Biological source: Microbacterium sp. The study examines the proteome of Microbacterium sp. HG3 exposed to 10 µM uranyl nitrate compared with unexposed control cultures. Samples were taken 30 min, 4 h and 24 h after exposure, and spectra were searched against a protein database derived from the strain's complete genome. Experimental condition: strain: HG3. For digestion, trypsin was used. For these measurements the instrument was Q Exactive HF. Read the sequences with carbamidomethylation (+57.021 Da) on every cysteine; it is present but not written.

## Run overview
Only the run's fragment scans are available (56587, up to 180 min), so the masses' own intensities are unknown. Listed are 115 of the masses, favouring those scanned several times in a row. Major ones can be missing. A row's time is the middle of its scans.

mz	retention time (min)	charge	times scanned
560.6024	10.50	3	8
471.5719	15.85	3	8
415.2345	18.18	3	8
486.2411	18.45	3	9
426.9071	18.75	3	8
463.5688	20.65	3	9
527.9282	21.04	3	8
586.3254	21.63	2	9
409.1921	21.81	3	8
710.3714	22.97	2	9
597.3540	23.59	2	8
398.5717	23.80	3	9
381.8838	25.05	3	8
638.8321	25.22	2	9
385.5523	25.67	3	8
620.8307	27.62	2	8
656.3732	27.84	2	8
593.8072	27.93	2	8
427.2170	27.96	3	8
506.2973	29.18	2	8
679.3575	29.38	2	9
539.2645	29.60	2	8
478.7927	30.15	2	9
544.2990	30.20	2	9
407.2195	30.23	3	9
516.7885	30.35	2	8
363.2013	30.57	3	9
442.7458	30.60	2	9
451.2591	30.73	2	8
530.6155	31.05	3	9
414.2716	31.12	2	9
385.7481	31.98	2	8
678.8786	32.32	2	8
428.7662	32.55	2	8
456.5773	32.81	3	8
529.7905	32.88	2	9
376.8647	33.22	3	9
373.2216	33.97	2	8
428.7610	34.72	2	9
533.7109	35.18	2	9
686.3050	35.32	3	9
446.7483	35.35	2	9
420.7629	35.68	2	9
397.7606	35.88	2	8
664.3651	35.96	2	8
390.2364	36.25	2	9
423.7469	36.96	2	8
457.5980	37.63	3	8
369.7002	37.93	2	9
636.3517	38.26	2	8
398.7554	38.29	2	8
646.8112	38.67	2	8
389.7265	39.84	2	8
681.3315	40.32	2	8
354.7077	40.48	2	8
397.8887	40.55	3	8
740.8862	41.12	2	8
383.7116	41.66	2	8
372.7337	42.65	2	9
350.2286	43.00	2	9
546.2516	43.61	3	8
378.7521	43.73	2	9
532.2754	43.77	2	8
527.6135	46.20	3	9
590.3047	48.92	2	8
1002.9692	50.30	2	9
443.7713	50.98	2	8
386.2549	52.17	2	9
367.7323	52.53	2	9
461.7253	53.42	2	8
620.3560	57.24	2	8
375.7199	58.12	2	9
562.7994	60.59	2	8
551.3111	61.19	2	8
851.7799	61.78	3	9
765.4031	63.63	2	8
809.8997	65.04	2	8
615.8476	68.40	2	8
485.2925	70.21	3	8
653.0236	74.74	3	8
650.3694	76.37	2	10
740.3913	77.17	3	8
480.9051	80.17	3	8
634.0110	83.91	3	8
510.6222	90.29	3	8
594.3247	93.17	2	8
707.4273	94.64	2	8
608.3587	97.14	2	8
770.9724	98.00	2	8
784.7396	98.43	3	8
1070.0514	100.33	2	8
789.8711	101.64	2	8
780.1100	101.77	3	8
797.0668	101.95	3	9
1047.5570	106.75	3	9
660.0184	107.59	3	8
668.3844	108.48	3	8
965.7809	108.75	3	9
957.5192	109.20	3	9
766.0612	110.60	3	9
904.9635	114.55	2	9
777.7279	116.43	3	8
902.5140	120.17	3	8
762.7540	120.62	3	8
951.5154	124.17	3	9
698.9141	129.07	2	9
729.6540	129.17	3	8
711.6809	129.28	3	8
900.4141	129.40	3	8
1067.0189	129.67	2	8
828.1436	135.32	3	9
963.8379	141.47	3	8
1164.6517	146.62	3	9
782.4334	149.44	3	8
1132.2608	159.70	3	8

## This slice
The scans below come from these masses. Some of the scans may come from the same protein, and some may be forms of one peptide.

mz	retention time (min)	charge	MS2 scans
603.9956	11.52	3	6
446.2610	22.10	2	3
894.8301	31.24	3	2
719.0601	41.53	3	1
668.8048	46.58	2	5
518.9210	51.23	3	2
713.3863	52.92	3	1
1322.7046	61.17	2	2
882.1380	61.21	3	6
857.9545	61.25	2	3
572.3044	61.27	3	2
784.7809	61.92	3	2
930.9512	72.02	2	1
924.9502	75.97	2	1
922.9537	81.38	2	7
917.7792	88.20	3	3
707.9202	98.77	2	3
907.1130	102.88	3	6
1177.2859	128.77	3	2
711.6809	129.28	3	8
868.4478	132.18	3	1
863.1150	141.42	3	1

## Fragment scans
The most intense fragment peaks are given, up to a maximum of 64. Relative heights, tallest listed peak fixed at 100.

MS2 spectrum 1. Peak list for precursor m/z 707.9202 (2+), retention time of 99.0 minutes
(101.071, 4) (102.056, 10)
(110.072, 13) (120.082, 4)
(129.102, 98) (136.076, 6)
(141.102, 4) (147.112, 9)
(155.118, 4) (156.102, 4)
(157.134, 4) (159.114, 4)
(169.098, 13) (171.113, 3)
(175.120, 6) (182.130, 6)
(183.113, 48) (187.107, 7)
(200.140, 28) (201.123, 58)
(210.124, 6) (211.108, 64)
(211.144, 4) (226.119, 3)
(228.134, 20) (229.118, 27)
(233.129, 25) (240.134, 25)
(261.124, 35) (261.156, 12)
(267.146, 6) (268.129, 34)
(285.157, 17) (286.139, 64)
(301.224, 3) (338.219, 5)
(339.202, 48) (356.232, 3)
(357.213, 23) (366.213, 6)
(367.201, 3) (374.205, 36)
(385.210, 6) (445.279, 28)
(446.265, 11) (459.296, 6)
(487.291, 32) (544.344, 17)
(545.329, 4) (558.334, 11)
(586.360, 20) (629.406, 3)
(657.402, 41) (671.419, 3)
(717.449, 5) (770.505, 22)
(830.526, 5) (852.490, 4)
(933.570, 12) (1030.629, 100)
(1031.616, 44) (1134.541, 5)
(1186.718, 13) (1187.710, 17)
Sequences that fit:
1. Q(+0.98)VGVPYLLVALNK [0.60]
2. QVGVPYLLVALNK selected as M+1 [0.35]
The 1 Da shift has two readings: isotope or deamidation.
From: Elongation factor Tu (tuf, A0ACD4B3X4, Microbacterium maritypicum)
Identified fragments, taking the likeliest candidate: 147.11 (y1) | 261.16 (y2) | 445.28 (y4) | 544.34 (y5) | 770.51 (y7) | 933.57 (y8) | 1030.63 (y9) | 1186.72 (y11) | 229.12 (b2) | 286.14 (b3) | 385.21 (b4) | 129.10 (y1-H2O) | 356.23 (y3-H2O) | 357.21 (y3-NH3) | 211.11 (b2-H2O) | 268.13 (b3-H2O) | 367.20 (b4-H2O) | 102.06 (a1) | 201.12 (a2) | 171.11 (VA internal) | 200.14 (LN-CO internal) | 228.13 (LN internal) | 233.13 (PY-CO internal) | 261.12 (PY internal) | 374.21 (PYL internal) | 487.29 (PYLL internal) | 586.36 (PYLLV internal) | 136.08 (imm Y)

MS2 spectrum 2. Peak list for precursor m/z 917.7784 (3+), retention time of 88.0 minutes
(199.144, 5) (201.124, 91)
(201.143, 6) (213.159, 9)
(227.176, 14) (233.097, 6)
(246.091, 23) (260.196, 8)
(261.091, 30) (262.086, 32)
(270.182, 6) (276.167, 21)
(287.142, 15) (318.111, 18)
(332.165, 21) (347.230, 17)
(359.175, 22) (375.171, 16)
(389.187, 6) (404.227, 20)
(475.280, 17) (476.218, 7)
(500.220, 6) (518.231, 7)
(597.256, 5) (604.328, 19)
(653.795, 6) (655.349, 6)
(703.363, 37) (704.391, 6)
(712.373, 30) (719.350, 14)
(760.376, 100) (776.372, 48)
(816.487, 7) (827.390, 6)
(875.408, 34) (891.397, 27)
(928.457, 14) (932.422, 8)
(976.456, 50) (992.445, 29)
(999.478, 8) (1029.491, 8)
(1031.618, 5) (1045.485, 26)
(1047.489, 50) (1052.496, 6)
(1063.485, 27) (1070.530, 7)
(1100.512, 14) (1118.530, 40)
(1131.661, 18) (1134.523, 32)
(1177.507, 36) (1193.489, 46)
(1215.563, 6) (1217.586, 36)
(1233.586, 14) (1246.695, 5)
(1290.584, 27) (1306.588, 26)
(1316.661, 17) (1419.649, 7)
Sequences that fit:
1. NMITGAAQM(+31.99)DGAILVVAATDGPM(+15.99)AQTR [0.60]
2. NM(+15.99)ITGAAQM(+31.99)DGAILVVAATDGPMAQTR [0.20]
Positional isomers that this scan does not fully resolve.
From: Elongation factor Tu (tuf, A0ACD4B3X4, Microbacterium maritypicum)
Identified fragments, taking the likeliest candidate: 276.17 (y2) | 404.23 (y3) | 719.35 (y6) | 776.37 (y7) | 891.40 (y8) | 992.45 (y9) | 1063.49 (y10) | 1134.52 (y11) | 1233.59 (y12) | 246.09 (b2) | 359.18 (b3) | 1193.49 (b12) | 1306.59 (b13) | 1419.65 (b14) | 655.35 (y6-CH4SO) | 712.37 (y7-CH4SO) | 1070.53 (y11-CH4SO) | 500.22 (b5-NH3) | 270.18 (VVA internal)

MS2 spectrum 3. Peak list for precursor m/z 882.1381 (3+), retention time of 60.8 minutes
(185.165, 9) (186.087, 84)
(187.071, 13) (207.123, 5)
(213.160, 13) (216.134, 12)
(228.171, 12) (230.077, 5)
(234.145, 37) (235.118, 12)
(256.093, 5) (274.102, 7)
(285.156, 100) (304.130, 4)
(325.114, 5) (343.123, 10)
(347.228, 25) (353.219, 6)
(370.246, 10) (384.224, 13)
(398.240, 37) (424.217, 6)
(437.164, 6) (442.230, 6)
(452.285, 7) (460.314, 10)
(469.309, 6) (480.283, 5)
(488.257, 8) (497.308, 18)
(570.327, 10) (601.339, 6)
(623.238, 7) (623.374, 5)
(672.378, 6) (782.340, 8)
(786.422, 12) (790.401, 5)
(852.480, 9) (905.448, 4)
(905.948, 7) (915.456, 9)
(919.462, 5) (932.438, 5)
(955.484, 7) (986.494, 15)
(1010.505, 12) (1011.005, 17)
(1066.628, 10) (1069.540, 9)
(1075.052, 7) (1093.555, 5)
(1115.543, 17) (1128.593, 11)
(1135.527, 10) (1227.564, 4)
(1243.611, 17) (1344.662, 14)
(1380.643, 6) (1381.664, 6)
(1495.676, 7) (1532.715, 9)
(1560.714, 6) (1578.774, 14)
Sequences that fit:
1. GQVIVKPGSVTPHTDFEGTAYILSK [0.99]
From: Elongation factor Tu (tuf, A0ACD4B3X4, Microbacterium maritypicum)
Identified fragments: 234.15 (y2) | 347.23 (y3) | 460.31 (y4) | 623.37 (y5) | 852.48 (y8) | 1128.59 (y10) | 1243.61 (y11) | 1344.66 (y12) | 1578.77 (y14) | 1010.51 (y19^2) | 186.09 (b2) | 285.16 (b3) | 398.24 (b4) | 497.31 (b5) | 1066.63 (b11) | 216.13 (y2-H2O) | 480.28 (b5-NH3) | 353.22 (b7-NH3^2) | 370.25 (a4) | 185.17 (VI-CO internal) | 207.12 (PH-CO internal) | 213.16 (VI internal) | 228.17 (VK internal) | 235.12 (PH internal) | 442.23 (PGSVT internal) | 1011.01 (y19^2 M+1)
Probably mixed in: ADSSFDIVSKVDHQEAENALNQAR, charge 3, m/z 882.09; its peaks: 187.07 (b2) | 274.10 (b3) | 488.26 (y4) | 601.34 (y5) | 672.38 (y6) | 786.42 (y7) | 986.49 (y9) | 1115.54 (y10)

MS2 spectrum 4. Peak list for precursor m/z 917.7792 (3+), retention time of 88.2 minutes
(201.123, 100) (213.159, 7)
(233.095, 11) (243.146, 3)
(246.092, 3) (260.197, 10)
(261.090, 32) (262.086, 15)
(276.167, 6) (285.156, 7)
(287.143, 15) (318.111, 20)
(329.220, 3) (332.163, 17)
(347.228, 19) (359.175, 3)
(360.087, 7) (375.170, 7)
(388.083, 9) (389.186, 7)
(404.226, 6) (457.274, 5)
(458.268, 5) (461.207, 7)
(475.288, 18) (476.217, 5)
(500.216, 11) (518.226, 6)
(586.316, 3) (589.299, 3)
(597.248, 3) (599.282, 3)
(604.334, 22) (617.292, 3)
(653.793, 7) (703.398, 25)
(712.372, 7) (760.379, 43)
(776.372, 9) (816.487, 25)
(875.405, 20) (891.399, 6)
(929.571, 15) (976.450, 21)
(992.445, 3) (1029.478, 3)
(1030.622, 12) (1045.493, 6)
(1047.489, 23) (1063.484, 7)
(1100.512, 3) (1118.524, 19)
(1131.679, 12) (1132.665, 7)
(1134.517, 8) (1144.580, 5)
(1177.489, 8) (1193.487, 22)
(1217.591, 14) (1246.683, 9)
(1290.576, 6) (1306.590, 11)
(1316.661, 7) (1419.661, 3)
Sequences that fit:
1. NM(+15.99)ITGAAQM(+31.99)DGAILVVAATDGPMAQTR [0.40]
From: Elongation factor Tu (tuf, A0ACD4B3X4, Microbacterium maritypicum), if the peptide is right
Identified fragments: 276.17 (y2) | 404.23 (y3) | 760.38 (y7) | 875.41 (y8) | 976.45 (y9) | 1047.49 (y10) | 1118.52 (y11) | 1217.59 (y12) | 1316.66 (y13) | 262.09 (b2) | 375.17 (b3) | 476.22 (b4) | 1029.48 (y10-H2O) | 1100.51 (y11-H2O)

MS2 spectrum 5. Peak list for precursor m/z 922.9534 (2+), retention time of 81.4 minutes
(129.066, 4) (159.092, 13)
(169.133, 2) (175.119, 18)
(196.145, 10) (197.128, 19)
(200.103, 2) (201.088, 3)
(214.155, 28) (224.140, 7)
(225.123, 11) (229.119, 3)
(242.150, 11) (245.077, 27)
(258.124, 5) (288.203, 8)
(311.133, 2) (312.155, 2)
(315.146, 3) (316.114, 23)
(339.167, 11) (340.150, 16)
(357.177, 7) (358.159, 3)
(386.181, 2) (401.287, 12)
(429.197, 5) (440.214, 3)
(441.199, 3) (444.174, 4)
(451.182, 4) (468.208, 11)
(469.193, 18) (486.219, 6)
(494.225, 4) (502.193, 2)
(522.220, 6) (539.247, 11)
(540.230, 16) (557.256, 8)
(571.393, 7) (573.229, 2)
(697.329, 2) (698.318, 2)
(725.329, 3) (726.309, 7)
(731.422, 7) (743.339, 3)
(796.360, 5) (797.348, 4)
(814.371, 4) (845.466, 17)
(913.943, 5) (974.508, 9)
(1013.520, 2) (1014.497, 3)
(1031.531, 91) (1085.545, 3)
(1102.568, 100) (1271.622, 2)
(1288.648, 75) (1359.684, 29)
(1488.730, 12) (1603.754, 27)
Sequences that fit:
1. QLDEAWAGENCGLLLR [0.99]
From: Elongation factor Tu (tuf, A0ACD4B3X4, Microbacterium maritypicum)
Identified fragments: 175.12 (y1) | 288.20 (y2) | 401.29 (y3) | 571.39 (y5) | 731.42 (y6) | 845.47 (y7) | 974.51 (y8) | 1031.53 (y9) | 1102.57 (y10) | 1288.65 (y11) | 1359.68 (y12) | 1488.73 (y13) | 1603.75 (y14) | 242.15 (b2) | 357.18 (b3) | 486.22 (b4) | 557.26 (b5) | 743.34 (b6) | 814.37 (b7) | 1013.52 (y9-H2O) | 1014.50 (y9-NH3) | 1085.55 (y10-NH3) | 1271.62 (y11-NH3) | 224.14 (b2-H2O) | 225.12 (b2-NH3) | 339.17 (b3-H2O) | 340.15 (b3-NH3) | 468.21 (b4-H2O) | 469.19 (b4-NH3) | 539.25 (b5-H2O) | 540.23 (b5-NH3) | 725.33 (b6-H2O) | 726.31 (b6-NH3) | 796.36 (b7-H2O) | 797.35 (b7-NH3) | 214.16 (a2) | 913.94 (prec-H2O^2) | 129.07 (AG internal) | 201.09 (EA internal) | 229.12 (LD internal) | 245.08 (DE internal) | 258.12 (AW internal) | 315.15 (WAG internal) | 316.11 (DEA internal) | 358.16 (LDE internal) | 386.18 (AWAG internal) | 429.20 (LDEA internal) | 502.19 (DEAW internal) | 159.09 (imm W)

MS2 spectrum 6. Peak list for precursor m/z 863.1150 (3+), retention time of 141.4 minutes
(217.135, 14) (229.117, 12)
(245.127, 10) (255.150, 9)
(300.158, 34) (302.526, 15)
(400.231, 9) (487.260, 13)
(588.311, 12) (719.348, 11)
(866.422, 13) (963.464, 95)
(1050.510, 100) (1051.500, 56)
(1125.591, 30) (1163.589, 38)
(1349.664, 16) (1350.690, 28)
Sequences that fit:
1. LDALQELGVDAIWLSPFMTSPQR [0.99]
From: Glycoside hydrolase family 13 protein (F6W70_11525, A0AAD3ZY46, Microbacterium maritypicum)
Identified fragments: 400.23 (y3) | 487.26 (y4) | 588.31 (y5) | 719.35 (y6) | 866.42 (y7) | 963.46 (y8) | 1050.51 (y9) | 1163.59 (y10) | 1349.66 (y11) | 229.12 (b2) | 300.16 (b3) | 1125.59 (b11) | 217.14 (PF-CO internal) | 245.13 (PF internal)

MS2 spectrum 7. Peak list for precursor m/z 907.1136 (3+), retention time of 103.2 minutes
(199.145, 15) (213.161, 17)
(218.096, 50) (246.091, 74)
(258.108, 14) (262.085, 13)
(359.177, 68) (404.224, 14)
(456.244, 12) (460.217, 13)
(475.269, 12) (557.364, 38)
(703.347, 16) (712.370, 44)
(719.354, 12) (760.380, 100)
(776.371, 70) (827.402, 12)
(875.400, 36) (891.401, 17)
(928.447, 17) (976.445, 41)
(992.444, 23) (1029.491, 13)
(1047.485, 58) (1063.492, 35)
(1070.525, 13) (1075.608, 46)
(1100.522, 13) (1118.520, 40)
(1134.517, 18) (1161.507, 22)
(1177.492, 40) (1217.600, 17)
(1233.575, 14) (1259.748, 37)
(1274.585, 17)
Sequences that fit:
1. NMITGAAQM(+15.99)DGAILVVAATDGPMAQTR [0.85]
2. NMITGAAQMDGAILVVAATDGPM(+15.99)AQTR [0.10]
Positional isomers that this scan does not fully resolve.
From: Elongation factor Tu (tuf, A0ACD4B3X4, Microbacterium maritypicum)
Identified fragments, taking the likeliest candidate: 404.22 (y3) | 475.27 (y4) | 703.35 (y6) | 760.38 (y7) | 875.40 (y8) | 976.45 (y9) | 1047.49 (y10) | 1118.52 (y11) | 1217.60 (y12) | 246.09 (b2) | 359.18 (b3) | 460.22 (b4) | 1177.49 (b12) | 1029.49 (y10-H2O) | 1100.52 (y11-H2O) | 218.10 (a2) | 199.15 (VV internal) | 213.16 (LV internal)

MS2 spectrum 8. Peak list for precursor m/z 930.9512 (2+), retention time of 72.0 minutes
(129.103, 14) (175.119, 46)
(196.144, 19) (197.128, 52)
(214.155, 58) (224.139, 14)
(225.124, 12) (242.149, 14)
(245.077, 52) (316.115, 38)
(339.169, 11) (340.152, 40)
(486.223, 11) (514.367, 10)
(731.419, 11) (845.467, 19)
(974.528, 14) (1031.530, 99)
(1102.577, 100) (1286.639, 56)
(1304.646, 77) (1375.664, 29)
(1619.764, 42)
Relative to scan 5, the neutral mass is about 16.00 Da heavier. The peaks in common include scan 5's b2, b4, y1, y6, y7, y8, y9 and y10. Shifted by that mass: that scan's y11 to 1304.65, y12 to 1375.66, y14 to 1619.76.
Sequences that fit:
1. QLDEAW(+15.99)AGENCGLLLR [0.90]
From: Elongation factor Tu (tuf, A0ACD4B3X4, Microbacterium maritypicum)
Identified fragments: 175.12 (y1) | 514.37 (y4) | 731.42 (y6) | 845.47 (y7) | 974.53 (y8) | 1031.53 (y9) | 1102.58 (y10) | 1304.65 (y11) | 1375.66 (y12) | 1619.76 (y14) | 242.15 (b2) | 486.22 (b4) | 1286.64 (y11-H2O) | 224.14 (b2-H2O) | 225.12 (b2-NH3) | 339.17 (b3-H2O) | 340.15 (b3-NH3) | 214.16 (a2) | 245.08 (DE internal) | 316.12 (DEA internal)

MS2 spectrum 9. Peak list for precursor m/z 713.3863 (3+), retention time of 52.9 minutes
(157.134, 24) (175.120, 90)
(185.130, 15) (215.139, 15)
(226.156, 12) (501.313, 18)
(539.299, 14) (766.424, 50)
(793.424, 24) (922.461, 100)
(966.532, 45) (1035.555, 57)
Sequences that fit:
1. (-17.03)-QRGITINISHIEYETPKR [0.90]
From: Elongation factor Tu (tuf, A0ACD4B3X4, Microbacterium maritypicum)
Identified fragments: 175.12 (y1) | 501.31 (y4) | 793.42 (y6) | 922.46 (y7) | 1035.56 (y8) | 539.30 (b5) | 766.42 (b7) | 966.53 (b9) | 215.14 (IT internal) | 226.16 (PK internal)

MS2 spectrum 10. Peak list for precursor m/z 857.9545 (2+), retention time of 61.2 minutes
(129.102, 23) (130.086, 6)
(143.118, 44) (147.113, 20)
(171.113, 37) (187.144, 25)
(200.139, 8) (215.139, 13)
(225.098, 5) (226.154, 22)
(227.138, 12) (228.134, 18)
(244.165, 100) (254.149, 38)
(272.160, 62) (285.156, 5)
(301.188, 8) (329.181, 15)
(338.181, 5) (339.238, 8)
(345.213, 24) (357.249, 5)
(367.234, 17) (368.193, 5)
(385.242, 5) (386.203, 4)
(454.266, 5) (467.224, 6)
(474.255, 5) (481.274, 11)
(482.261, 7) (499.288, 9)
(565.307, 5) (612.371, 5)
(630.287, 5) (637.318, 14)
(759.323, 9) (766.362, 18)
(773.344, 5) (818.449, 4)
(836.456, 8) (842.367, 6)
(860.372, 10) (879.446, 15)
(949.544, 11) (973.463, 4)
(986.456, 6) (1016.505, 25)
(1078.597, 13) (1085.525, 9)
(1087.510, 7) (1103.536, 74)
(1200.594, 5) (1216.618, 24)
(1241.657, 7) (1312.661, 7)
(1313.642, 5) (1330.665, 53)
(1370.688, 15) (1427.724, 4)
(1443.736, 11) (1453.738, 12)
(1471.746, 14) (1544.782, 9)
Sequences that fit:
1. GITINISHIEYETPK [0.99]
From: Elongation factor Tu (tuf, A0ACD4B3X4, Microbacterium maritypicum)
Identified fragments: 147.11 (y1) | 244.17 (y2) | 345.21 (y3) | 474.26 (y4) | 637.32 (y5) | 766.36 (y6) | 879.45 (y7) | 1016.51 (y8) | 1103.54 (y9) | 1216.62 (y10) | 1330.67 (y11) | 1443.74 (y12) | 1544.78 (y13) | 171.11 (b2) | 272.16 (b3) | 385.24 (b4) | 499.29 (b5) | 612.37 (b6) | 836.46 (b8) | 949.54 (b9) | 1078.60 (b10) | 1241.66 (b11) | 1370.69 (b12) | 1471.75 (b13) | 129.10 (y1-H2O) | 130.09 (y1-NH3) | 226.15 (y2-H2O) | 227.14 (y2-NH3) | 1085.53 (y9-H2O) | 1312.66 (y11-H2O) | 1313.64 (y11-NH3) | 254.15 (b3-H2O) | 367.23 (b4-H2O) | 481.27 (b5-H2O) | 482.26 (b5-NH3) | 818.45 (b8-H2O) | 1453.74 (b13-H2O) | 143.12 (a2) | 357.25 (a4) | 187.14 (IT-CO internal) | 200.14 (IN-CO internal) | 215.14 (IT internal) | 225.10 (SH internal) | 228.13 (IN internal) | 329.18 (TIN internal) | 338.18 (ISH internal) | 467.22 (SHIE internal)

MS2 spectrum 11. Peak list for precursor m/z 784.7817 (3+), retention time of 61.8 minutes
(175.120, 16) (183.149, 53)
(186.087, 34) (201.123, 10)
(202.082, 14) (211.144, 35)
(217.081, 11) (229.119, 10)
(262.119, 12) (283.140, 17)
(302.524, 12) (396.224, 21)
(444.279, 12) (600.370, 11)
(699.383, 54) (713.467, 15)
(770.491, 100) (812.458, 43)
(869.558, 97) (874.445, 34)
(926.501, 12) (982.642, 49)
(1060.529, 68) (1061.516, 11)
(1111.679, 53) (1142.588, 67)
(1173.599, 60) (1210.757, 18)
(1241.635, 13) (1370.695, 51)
Sequences that fit:
1. AERGTLAINSEVEIVGLRPTVK [0.90]
From: Elongation factor Tu (tuf, A0ACD4B3X4, Microbacterium maritypicum)
Identified fragments: 444.28 (y4) | 713.47 (y6) | 770.49 (y7) | 869.56 (y8) | 982.64 (y9) | 1111.68 (y10) | 1210.76 (y11) | 699.38 (b7) | 812.46 (b8) | 926.50 (b9) | 1142.59 (b11) | 1241.64 (b12) | 1370.70 (b13) | 201.12 (TV internal) | 202.08 (NS internal) | 217.08 (SE internal) | 229.12 (EV internal)

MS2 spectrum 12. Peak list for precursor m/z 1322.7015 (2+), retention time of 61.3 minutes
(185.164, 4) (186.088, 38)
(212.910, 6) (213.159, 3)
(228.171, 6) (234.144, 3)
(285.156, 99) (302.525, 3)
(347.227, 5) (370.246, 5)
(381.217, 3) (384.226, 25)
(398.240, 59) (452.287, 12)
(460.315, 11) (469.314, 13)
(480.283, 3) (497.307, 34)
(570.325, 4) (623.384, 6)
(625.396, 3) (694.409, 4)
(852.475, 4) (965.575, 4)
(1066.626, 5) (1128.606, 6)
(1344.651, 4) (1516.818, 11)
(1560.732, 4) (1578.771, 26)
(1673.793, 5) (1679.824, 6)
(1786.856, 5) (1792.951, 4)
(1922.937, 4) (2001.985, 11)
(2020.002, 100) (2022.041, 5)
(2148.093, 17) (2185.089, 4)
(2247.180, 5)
The same neutral mass as scan 3, at another charge. Shared peaks include scan 3's y2, y3, y4, y5, y8, y10, y12 and y14.
Sequences that fit:
1. GQVIVKPGSVTPHTDFEGTAYILSK [0.99]
From: Elongation factor Tu (tuf, A0ACD4B3X4, Microbacterium maritypicum)
Identified fragments: 234.14 (y2) | 347.23 (y3) | 460.32 (y4) | 623.38 (y5) | 694.41 (y6) | 852.48 (y8) | 1128.61 (y10) | 1344.65 (y12) | 1578.77 (y14) | 1679.82 (y15) | 1922.94 (y18) | 2020.00 (y19) | 2148.09 (y20) | 2247.18 (y21) | 186.09 (b2) | 285.16 (b3) | 398.24 (b4) | 497.31 (b5) | 625.40 (b6) | 965.58 (b10) | 1066.63 (b11) | 1516.82 (b15) | 1792.95 (b17) | 2022.04 (b20) | 2185.09 (b21) | 2001.99 (y19-H2O) | 381.22 (b4-NH3) | 480.28 (b5-NH3) | 370.25 (a4) | 469.31 (a5) | 185.16 (VI-CO internal) | 213.16 (VI internal) | 228.17 (VK internal)

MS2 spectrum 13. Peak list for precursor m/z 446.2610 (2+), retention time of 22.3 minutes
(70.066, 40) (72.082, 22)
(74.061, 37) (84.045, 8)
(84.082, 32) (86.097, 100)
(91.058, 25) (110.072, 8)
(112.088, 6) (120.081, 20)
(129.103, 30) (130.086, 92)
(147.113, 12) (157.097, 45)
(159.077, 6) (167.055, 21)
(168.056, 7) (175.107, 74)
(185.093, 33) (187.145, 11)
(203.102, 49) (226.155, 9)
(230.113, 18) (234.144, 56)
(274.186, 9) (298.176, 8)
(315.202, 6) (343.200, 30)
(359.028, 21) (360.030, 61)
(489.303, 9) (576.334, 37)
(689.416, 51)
Sequences that fit:
1. TTLSAAISK [0.99]
From: Elongation factor Tu (tuf, A0ACD4B3X4, Microbacterium maritypicum)
Identified fragments: 147.11 (y1) | 234.14 (y2) | 489.30 (y5) | 576.33 (y6) | 689.42 (y7) | 203.10 (b2) | 129.10 (y1-H2O) | 130.09 (y1-NH3) | 185.09 (b2-H2O) | 298.18 (b3-H2O) | 74.06 (a1) | 175.11 (a2) | 159.08 (SA internal) | 230.11 (SAA internal) | 343.20 (LSAA internal) | 84.08 (imm K-NH3) | 86.10 (imm L/I)

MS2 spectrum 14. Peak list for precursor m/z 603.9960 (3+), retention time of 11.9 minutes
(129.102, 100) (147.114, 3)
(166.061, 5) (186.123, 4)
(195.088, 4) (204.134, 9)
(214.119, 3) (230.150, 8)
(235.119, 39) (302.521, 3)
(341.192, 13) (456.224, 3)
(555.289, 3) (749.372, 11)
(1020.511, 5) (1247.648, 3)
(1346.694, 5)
Sequences that fit:
1. TKPHVNIGTIGHVDHGK [0.99]
From: Elongation factor Tu (tuf, A0ACD4B3X4, Microbacterium maritypicum)
Identified fragments: 147.11 (y1) | 204.13 (y2) | 341.19 (y3) | 456.22 (y4) | 555.29 (y5) | 749.37 (y7) | 1020.51 (y10) | 1247.65 (y12) | 1346.69 (y13) | 230.15 (b2) | 129.10 (y1-H2O) | 186.12 (y2-H2O)

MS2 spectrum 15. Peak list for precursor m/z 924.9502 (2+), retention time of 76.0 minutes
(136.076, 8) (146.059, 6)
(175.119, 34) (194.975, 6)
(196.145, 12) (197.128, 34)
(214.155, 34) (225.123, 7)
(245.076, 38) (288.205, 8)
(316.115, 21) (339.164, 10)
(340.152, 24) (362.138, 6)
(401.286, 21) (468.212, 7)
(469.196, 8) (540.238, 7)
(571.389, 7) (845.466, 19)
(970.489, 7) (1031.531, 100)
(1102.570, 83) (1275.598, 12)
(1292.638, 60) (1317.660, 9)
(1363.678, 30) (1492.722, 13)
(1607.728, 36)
Against scan 5, this peptide measures about 3.99 Da heavier. Recurring here: scan 5's y1, y2, y3, y5, y7, y9 and y10. Shifted by that mass: scan 5's y11 to 1292.64, y12 to 1363.68, y13 to 1492.72.
Sequences that fit:
1. QLDEAW(+3.99)AGENCGLLLR [0.90]
From: Elongation factor Tu (tuf, A0ACD4B3X4, Microbacterium maritypicum)
Identified fragments: 175.12 (y1) | 288.21 (y2) | 401.29 (y3) | 571.39 (y5) | 845.47 (y7) | 1031.53 (y9) | 1102.57 (y10) | 1292.64 (y11) | 1363.68 (y12) | 1492.72 (y13) | 225.12 (b2-NH3) | 339.16 (b3-H2O) | 340.15 (b3-NH3) | 468.21 (b4-H2O) | 469.20 (b4-NH3) | 214.16 (a2) | 245.08 (DE internal) | 316.12 (DEA internal)

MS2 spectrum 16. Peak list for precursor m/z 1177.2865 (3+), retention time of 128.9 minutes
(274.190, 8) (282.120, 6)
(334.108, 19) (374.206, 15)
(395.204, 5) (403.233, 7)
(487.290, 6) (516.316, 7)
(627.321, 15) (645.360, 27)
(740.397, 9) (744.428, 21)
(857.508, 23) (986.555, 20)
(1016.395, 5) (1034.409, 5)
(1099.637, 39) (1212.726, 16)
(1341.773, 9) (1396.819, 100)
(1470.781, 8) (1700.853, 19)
Sequences that fit:
1. Q(+0.98)VGVPYLLVALNKSDMVDDEEILELVELEVR selected as M+1 [0.40]
2. QVGVPYLLVALN(+0.98)KSDMVDDEEILELVELEVR selected as M+1 [0.35]
3. QVGVPYLLVALNKSDMVDDEEILELVELEVR selected as M+2 [0.10]
The 1 Da shift has two readings: isotope or deamidation.
From: Elongation factor Tu (tuf, A0ACD4B3X4, Microbacterium maritypicum)
Identified fragments, taking the likeliest candidate: 274.19 (y2) | 403.23 (y3) | 516.32 (y4) | 645.36 (y5) | 744.43 (y6) | 857.51 (y7) | 986.56 (y8) | 1099.64 (y9) | 1212.73 (y10) | 1341.77 (y11) | 1470.78 (y12) | 1700.85 (y14) | 1396.82 (b13) | 627.32 (b6-H2O) | 740.40 (b7-H2O) | 334.11 (SDM internal) | 374.21 (PYL internal) | 487.29 (PYLL internal)

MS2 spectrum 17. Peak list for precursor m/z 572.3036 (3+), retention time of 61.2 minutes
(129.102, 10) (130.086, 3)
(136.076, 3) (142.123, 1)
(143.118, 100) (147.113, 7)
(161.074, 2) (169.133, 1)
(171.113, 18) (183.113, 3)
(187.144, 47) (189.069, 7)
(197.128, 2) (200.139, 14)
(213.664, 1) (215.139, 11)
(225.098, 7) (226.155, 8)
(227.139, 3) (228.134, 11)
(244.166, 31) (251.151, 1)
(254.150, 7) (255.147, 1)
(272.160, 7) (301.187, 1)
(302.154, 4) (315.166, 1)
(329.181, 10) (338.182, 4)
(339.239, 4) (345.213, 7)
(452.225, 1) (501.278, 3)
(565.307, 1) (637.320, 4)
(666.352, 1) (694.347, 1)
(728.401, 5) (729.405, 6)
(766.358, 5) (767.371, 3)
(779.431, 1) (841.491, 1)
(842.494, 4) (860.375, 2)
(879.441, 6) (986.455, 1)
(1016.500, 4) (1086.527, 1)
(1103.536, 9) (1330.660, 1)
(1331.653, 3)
Same neutral mass as scan 10, at another charge and at about the same time. Recurring here: scan 10's y2, y3, y5, y6, y7, y8, y9 and y11.
Sequences that fit:
1. GITINISHIEYETPK [0.99]
From: Elongation factor Tu (tuf, A0ACD4B3X4, Microbacterium maritypicum)
Identified fragments: 147.11 (y1) | 244.17 (y2) | 345.21 (y3) | 637.32 (y5) | 766.36 (y6) | 879.44 (y7) | 1016.50 (y8) | 1103.54 (y9) | 1330.66 (y11) | 171.11 (b2) | 272.16 (b3) | 129.10 (y1-H2O) | 130.09 (y1-NH3) | 226.16 (y2-H2O) | 227.14 (y2-NH3) | 254.15 (b3-H2O) | 143.12 (a2) | 187.14 (IT-CO internal) | 197.13 (IT-H2O internal) | 200.14 (IN-CO internal) | 215.14 (IT internal) | 225.10 (SH internal) | 228.13 (IN internal) | 251.15 (HI internal) | 315.17 (NIS internal) | 329.18 (TIN internal) | 338.18 (ISH internal) | 452.23 (NISH internal) | 136.08 (imm Y)
Probably mixed in: GMLLGGIAGTPR, charge 2, m/z 571.82; its peaks: 189.07 (b2) | 302.15 (b3) | 501.28 (y5) | 728.40 (y8) | 841.49 (y9)

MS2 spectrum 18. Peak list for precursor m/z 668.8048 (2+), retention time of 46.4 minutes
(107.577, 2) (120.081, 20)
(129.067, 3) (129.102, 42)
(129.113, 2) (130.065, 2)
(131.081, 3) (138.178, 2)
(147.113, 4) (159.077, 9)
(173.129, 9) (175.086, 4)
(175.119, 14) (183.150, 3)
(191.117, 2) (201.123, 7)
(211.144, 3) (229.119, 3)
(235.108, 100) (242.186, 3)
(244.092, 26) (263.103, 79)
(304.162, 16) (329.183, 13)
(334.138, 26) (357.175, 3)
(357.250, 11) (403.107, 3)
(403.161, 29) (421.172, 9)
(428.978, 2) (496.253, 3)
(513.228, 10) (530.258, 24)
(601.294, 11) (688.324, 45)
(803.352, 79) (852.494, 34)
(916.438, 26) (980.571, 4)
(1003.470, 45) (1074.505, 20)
Sequences that fit:
1. DFASIDSAPEER [0.99]
From: Elongation factor Tu (tuf, A0ACD4B3X4, Microbacterium maritypicum)
Identified fragments: 175.12 (y1) | 304.16 (y2) | 530.26 (y4) | 601.29 (y5) | 688.32 (y6) | 803.35 (y7) | 916.44 (y8) | 1003.47 (y9) | 1074.51 (y10) | 263.10 (b2) | 334.14 (b3) | 421.17 (b4) | 513.23 (y4-NH3) | 403.16 (b4-H2O) | 235.11 (a2) | 131.08 (AS-CO internal) | 159.08 (AS internal) | 173.13 (SI-CO internal) | 201.12 (SI internal) | 229.12 (ID internal) | 120.08 (imm F) | 129.11 (imm R)

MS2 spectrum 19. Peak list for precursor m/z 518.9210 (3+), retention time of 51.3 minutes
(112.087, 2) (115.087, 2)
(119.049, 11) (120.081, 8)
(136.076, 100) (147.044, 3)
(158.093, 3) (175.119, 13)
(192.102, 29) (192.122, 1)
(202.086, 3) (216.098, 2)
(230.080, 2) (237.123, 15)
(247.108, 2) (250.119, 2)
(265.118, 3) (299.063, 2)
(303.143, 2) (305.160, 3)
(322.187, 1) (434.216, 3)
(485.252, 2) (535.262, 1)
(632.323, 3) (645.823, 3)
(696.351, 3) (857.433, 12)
Sequences that fit:
1. YTNYRPQFYFR [0.99]
From: Elongation factor Tu (tuf, A0ACD4B3X4, Microbacterium maritypicum)
Identified fragments: 175.12 (y1) | 322.19 (y2) | 485.25 (y3) | 632.32 (y4) | 857.43 (y6) | 645.82 (y9^2) | 696.35 (y10^2) | 265.12 (b2) | 158.09 (y1-NH3) | 305.16 (y2-NH3) | 247.11 (b2-H2O) | 237.12 (a2) | 216.10 (TN internal) | 434.22 (NYR internal) | 535.26 (TNYR internal) | 112.09 (imm R-NH3) | 120.08 (imm F) | 136.08 (imm Y)

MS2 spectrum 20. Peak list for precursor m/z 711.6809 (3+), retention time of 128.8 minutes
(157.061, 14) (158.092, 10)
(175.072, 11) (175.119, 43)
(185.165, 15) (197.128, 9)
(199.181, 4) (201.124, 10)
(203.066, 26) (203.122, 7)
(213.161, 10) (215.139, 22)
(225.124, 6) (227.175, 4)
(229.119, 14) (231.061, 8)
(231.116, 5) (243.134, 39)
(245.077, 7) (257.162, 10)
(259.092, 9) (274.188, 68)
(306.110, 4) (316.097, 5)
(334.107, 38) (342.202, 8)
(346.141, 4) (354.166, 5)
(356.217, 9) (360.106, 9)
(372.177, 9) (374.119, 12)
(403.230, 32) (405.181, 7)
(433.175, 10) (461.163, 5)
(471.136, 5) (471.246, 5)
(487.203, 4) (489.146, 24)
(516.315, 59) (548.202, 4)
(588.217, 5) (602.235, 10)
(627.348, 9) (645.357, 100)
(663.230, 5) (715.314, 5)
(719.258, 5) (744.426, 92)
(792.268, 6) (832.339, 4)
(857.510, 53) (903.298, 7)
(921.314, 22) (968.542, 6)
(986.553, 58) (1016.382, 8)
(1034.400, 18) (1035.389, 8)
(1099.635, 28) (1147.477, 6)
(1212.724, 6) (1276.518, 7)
Sequences that fit:
1. SDMVDDEEILELVELEVR [0.99]
From: Elongation factor Tu (tuf, A0ACD4B3X4, Microbacterium maritypicum)
Identified fragments: 175.12 (y1) | 274.19 (y2) | 403.23 (y3) | 516.32 (y4) | 645.36 (y5) | 744.43 (y6) | 857.51 (y7) | 986.55 (y8) | 1099.64 (y9) | 1212.72 (y10) | 203.07 (b2) | 334.11 (b3) | 433.18 (b4) | 548.20 (b5) | 663.23 (b6) | 792.27 (b7) | 921.31 (b8) | 1034.40 (b9) | 1147.48 (b10) | 1276.52 (b11) | 158.09 (y1-NH3) | 257.16 (y2-NH3) | 627.35 (y5-H2O) | 968.54 (y8-H2O) | 316.10 (b3-H2O) | 903.30 (b8-H2O) | 1016.38 (b9-H2O) | 175.07 (a2) | 306.11 (a3) | 405.18 (a4) | 185.17 (LV-CO internal) | 199.18 (IL-CO internal) | 201.12 (VE-CO internal) | 203.12 (MV-CO internal) | 213.16 (LV internal) | 215.14 (EI-CO internal) | 225.12 (EI-H2O internal) | 227.18 (IL internal) | 229.12 (VE internal) | 231.06 (DD internal) | 231.12 (MV internal) | 243.13 (EI internal) | 245.08 (DE internal) | 259.09 (EE internal) | 342.20 (ELV internal) | 346.14 (DMV internal) | 354.17 (EEI-H2O internal) | 356.22 (EIL internal) | 360.11 (DDE internal) | 372.18 (EEI internal) | 374.12 (DEE internal) | 471.25 (ELVE internal) | 487.20 (DEEI internal) | 489.15 (DDEE internal)

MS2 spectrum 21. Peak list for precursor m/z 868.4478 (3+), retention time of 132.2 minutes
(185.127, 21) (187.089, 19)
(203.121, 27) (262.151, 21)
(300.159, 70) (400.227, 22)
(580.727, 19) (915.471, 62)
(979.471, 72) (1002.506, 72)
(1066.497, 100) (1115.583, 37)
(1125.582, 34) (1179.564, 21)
Against scan 6, the neutral mass is about 16.00 Da heavier. Recurring here: that scan's b3, b11 and y3. Moved by the same mass: scan 6's y8 to 979.47, y9 to 1066.50, y10 to 1179.56.
Sequences that fit:
1. LDALQELGVDAIWLSPFM(+15.99)TSPQR [0.90]
From: Glycoside hydrolase family 13 protein (F6W70_11525, A0AAD3ZY46, Microbacterium maritypicum)
Identified fragments: 400.23 (y3) | 979.47 (y8) | 1066.50 (y9) | 1179.56 (y10) | 300.16 (b3) | 1125.58 (b11) | 915.47 (y8-CH4SO) | 1002.51 (y9-CH4SO) | 1115.58 (y10-CH4SO) | 185.13 (AL internal)

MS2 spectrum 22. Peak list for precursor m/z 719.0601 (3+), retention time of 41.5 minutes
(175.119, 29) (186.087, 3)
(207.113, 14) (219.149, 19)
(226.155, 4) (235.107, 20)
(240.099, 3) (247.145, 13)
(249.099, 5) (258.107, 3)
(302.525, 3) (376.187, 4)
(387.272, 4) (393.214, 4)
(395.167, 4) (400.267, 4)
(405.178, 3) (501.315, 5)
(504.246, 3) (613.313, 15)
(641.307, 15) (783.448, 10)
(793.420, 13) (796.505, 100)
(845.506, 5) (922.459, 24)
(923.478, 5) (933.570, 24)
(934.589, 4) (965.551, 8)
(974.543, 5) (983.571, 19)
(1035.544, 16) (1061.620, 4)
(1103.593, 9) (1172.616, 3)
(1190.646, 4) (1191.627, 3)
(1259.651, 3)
Compared with scan 9, this peptide measures about 17.02 Da heavier. Recurring here: scan 9's y1, y4, y6, y7 and y8. Shifted by that mass: scan 9's b7 to 783.45, b9 to 983.57.
Sequences that fit:
1. QRGITINISHIEYETPKR [0.99]
From: Elongation factor Tu (tuf, A0ACD4B3X4, Microbacterium maritypicum)
Identified fragments: 175.12 (y1) | 400.27 (y3) | 501.32 (y4) | 793.42 (y6) | 922.46 (y7) | 1035.54 (y8) | 1172.62 (y9) | 1259.65 (y10) | 783.45 (b7) | 983.57 (b9) | 965.55 (b9-H2O) | 1103.59 (b10-NH3)

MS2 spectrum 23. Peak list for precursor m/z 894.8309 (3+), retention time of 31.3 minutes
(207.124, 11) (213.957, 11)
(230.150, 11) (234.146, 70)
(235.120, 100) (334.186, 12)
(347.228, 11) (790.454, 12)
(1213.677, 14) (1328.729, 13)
Against scan 14, this peptide measures about 872.50 Da heavier. The peaks in common include that scan's b2. Moved by the same mass: that scan's y3 to 1213.68 (y12 here), y4 to 1328.73 (y13 here).
Sequences that fit:
1. TKPHVNIGTIGHVDHGKTTLSAAISK [0.60]
From: Elongation factor Tu (tuf, A0ACD4B3X4, Microbacterium maritypicum), if the peptide is right
Identified fragments: 234.15 (y2) | 347.23 (y3) | 1213.68 (y12) | 1328.73 (y13) | 230.15 (b2) | 790.45 (b7) | 207.12 (PH-CO internal) | 235.12 (PH internal) | 334.19 (PHV internal)

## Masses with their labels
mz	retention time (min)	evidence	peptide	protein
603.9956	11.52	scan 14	TKPHVNIGTIGHVDHGK	tuf
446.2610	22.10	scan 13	TTLSAAISK	tuf
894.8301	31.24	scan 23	TKPHVNIGTIGHVDHGKTTLSAAISK (uncertain)	tuf, if the peptide is right
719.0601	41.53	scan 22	QRGITINISHIEYETPKR	tuf
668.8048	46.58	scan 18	DFASIDSAPEER	tuf
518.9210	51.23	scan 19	YTNYRPQFYFR	tuf
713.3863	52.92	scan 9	(-17.03)-QRGITINISHIEYETPKR	tuf
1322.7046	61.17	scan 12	GQVIVKPGSVTPHTDFEGTAYILSK	tuf
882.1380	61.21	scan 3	GQVIVKPGSVTPHTDFEGTAYILSK	tuf
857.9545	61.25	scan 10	GITINISHIEYETPK	tuf
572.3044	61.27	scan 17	GITINISHIEYETPK	tuf
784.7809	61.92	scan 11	AERGTLAINSEVEIVGLRPTVK	tuf
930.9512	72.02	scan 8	QLDEAW(+15.99)AGENCGLLLR	tuf
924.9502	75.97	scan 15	QLDEAW(+3.99)AGENCGLLLR	tuf
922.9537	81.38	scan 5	QLDEAWAGENCGLLLR	tuf
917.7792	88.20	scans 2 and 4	NMITGAAQM(+31.99)DGAILVVAATDGPM(+15.99)AQTR (site uncertain)	tuf
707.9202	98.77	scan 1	Q(+0.98)VGVPYLLVALNK (uncertain)	tuf
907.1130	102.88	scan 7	NMITGAAQM(+15.99)DGAILVVAATDGPMAQTR (site uncertain)	tuf
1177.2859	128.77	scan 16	Q(+0.98)VGVPYLLVALNKSDMVDDEEILELVELEVR selected as M+1 (uncertain)	tuf
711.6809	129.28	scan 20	SDMVDDEEILELVELEVR	tuf
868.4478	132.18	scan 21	LDALQELGVDAIWLSPFM(+15.99)TSPQR	Glycoside hydrolase family 13 protein (A0AAD3ZY46)
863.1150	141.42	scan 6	LDALQELGVDAIWLSPFMTSPQR	Glycoside hydrolase family 13 protein (A0AAD3ZY46)

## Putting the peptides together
- Scans 1, 2, 3, 5, 7, 8, 9, 10, 11, 12, 13, 14, 15, 16, 17, 18, 19, 20 and 22: 13 peptides of Elongation factor Tu (tuf, A0ACD4B3X4, Microbacterium maritypicum). These scans cover residues 9-34, 49-78, 94-120, 128-158, 234-255, 267-282, 292-316 and 326-336 of its 396 residues. Scans 4 and 23 may belong here too.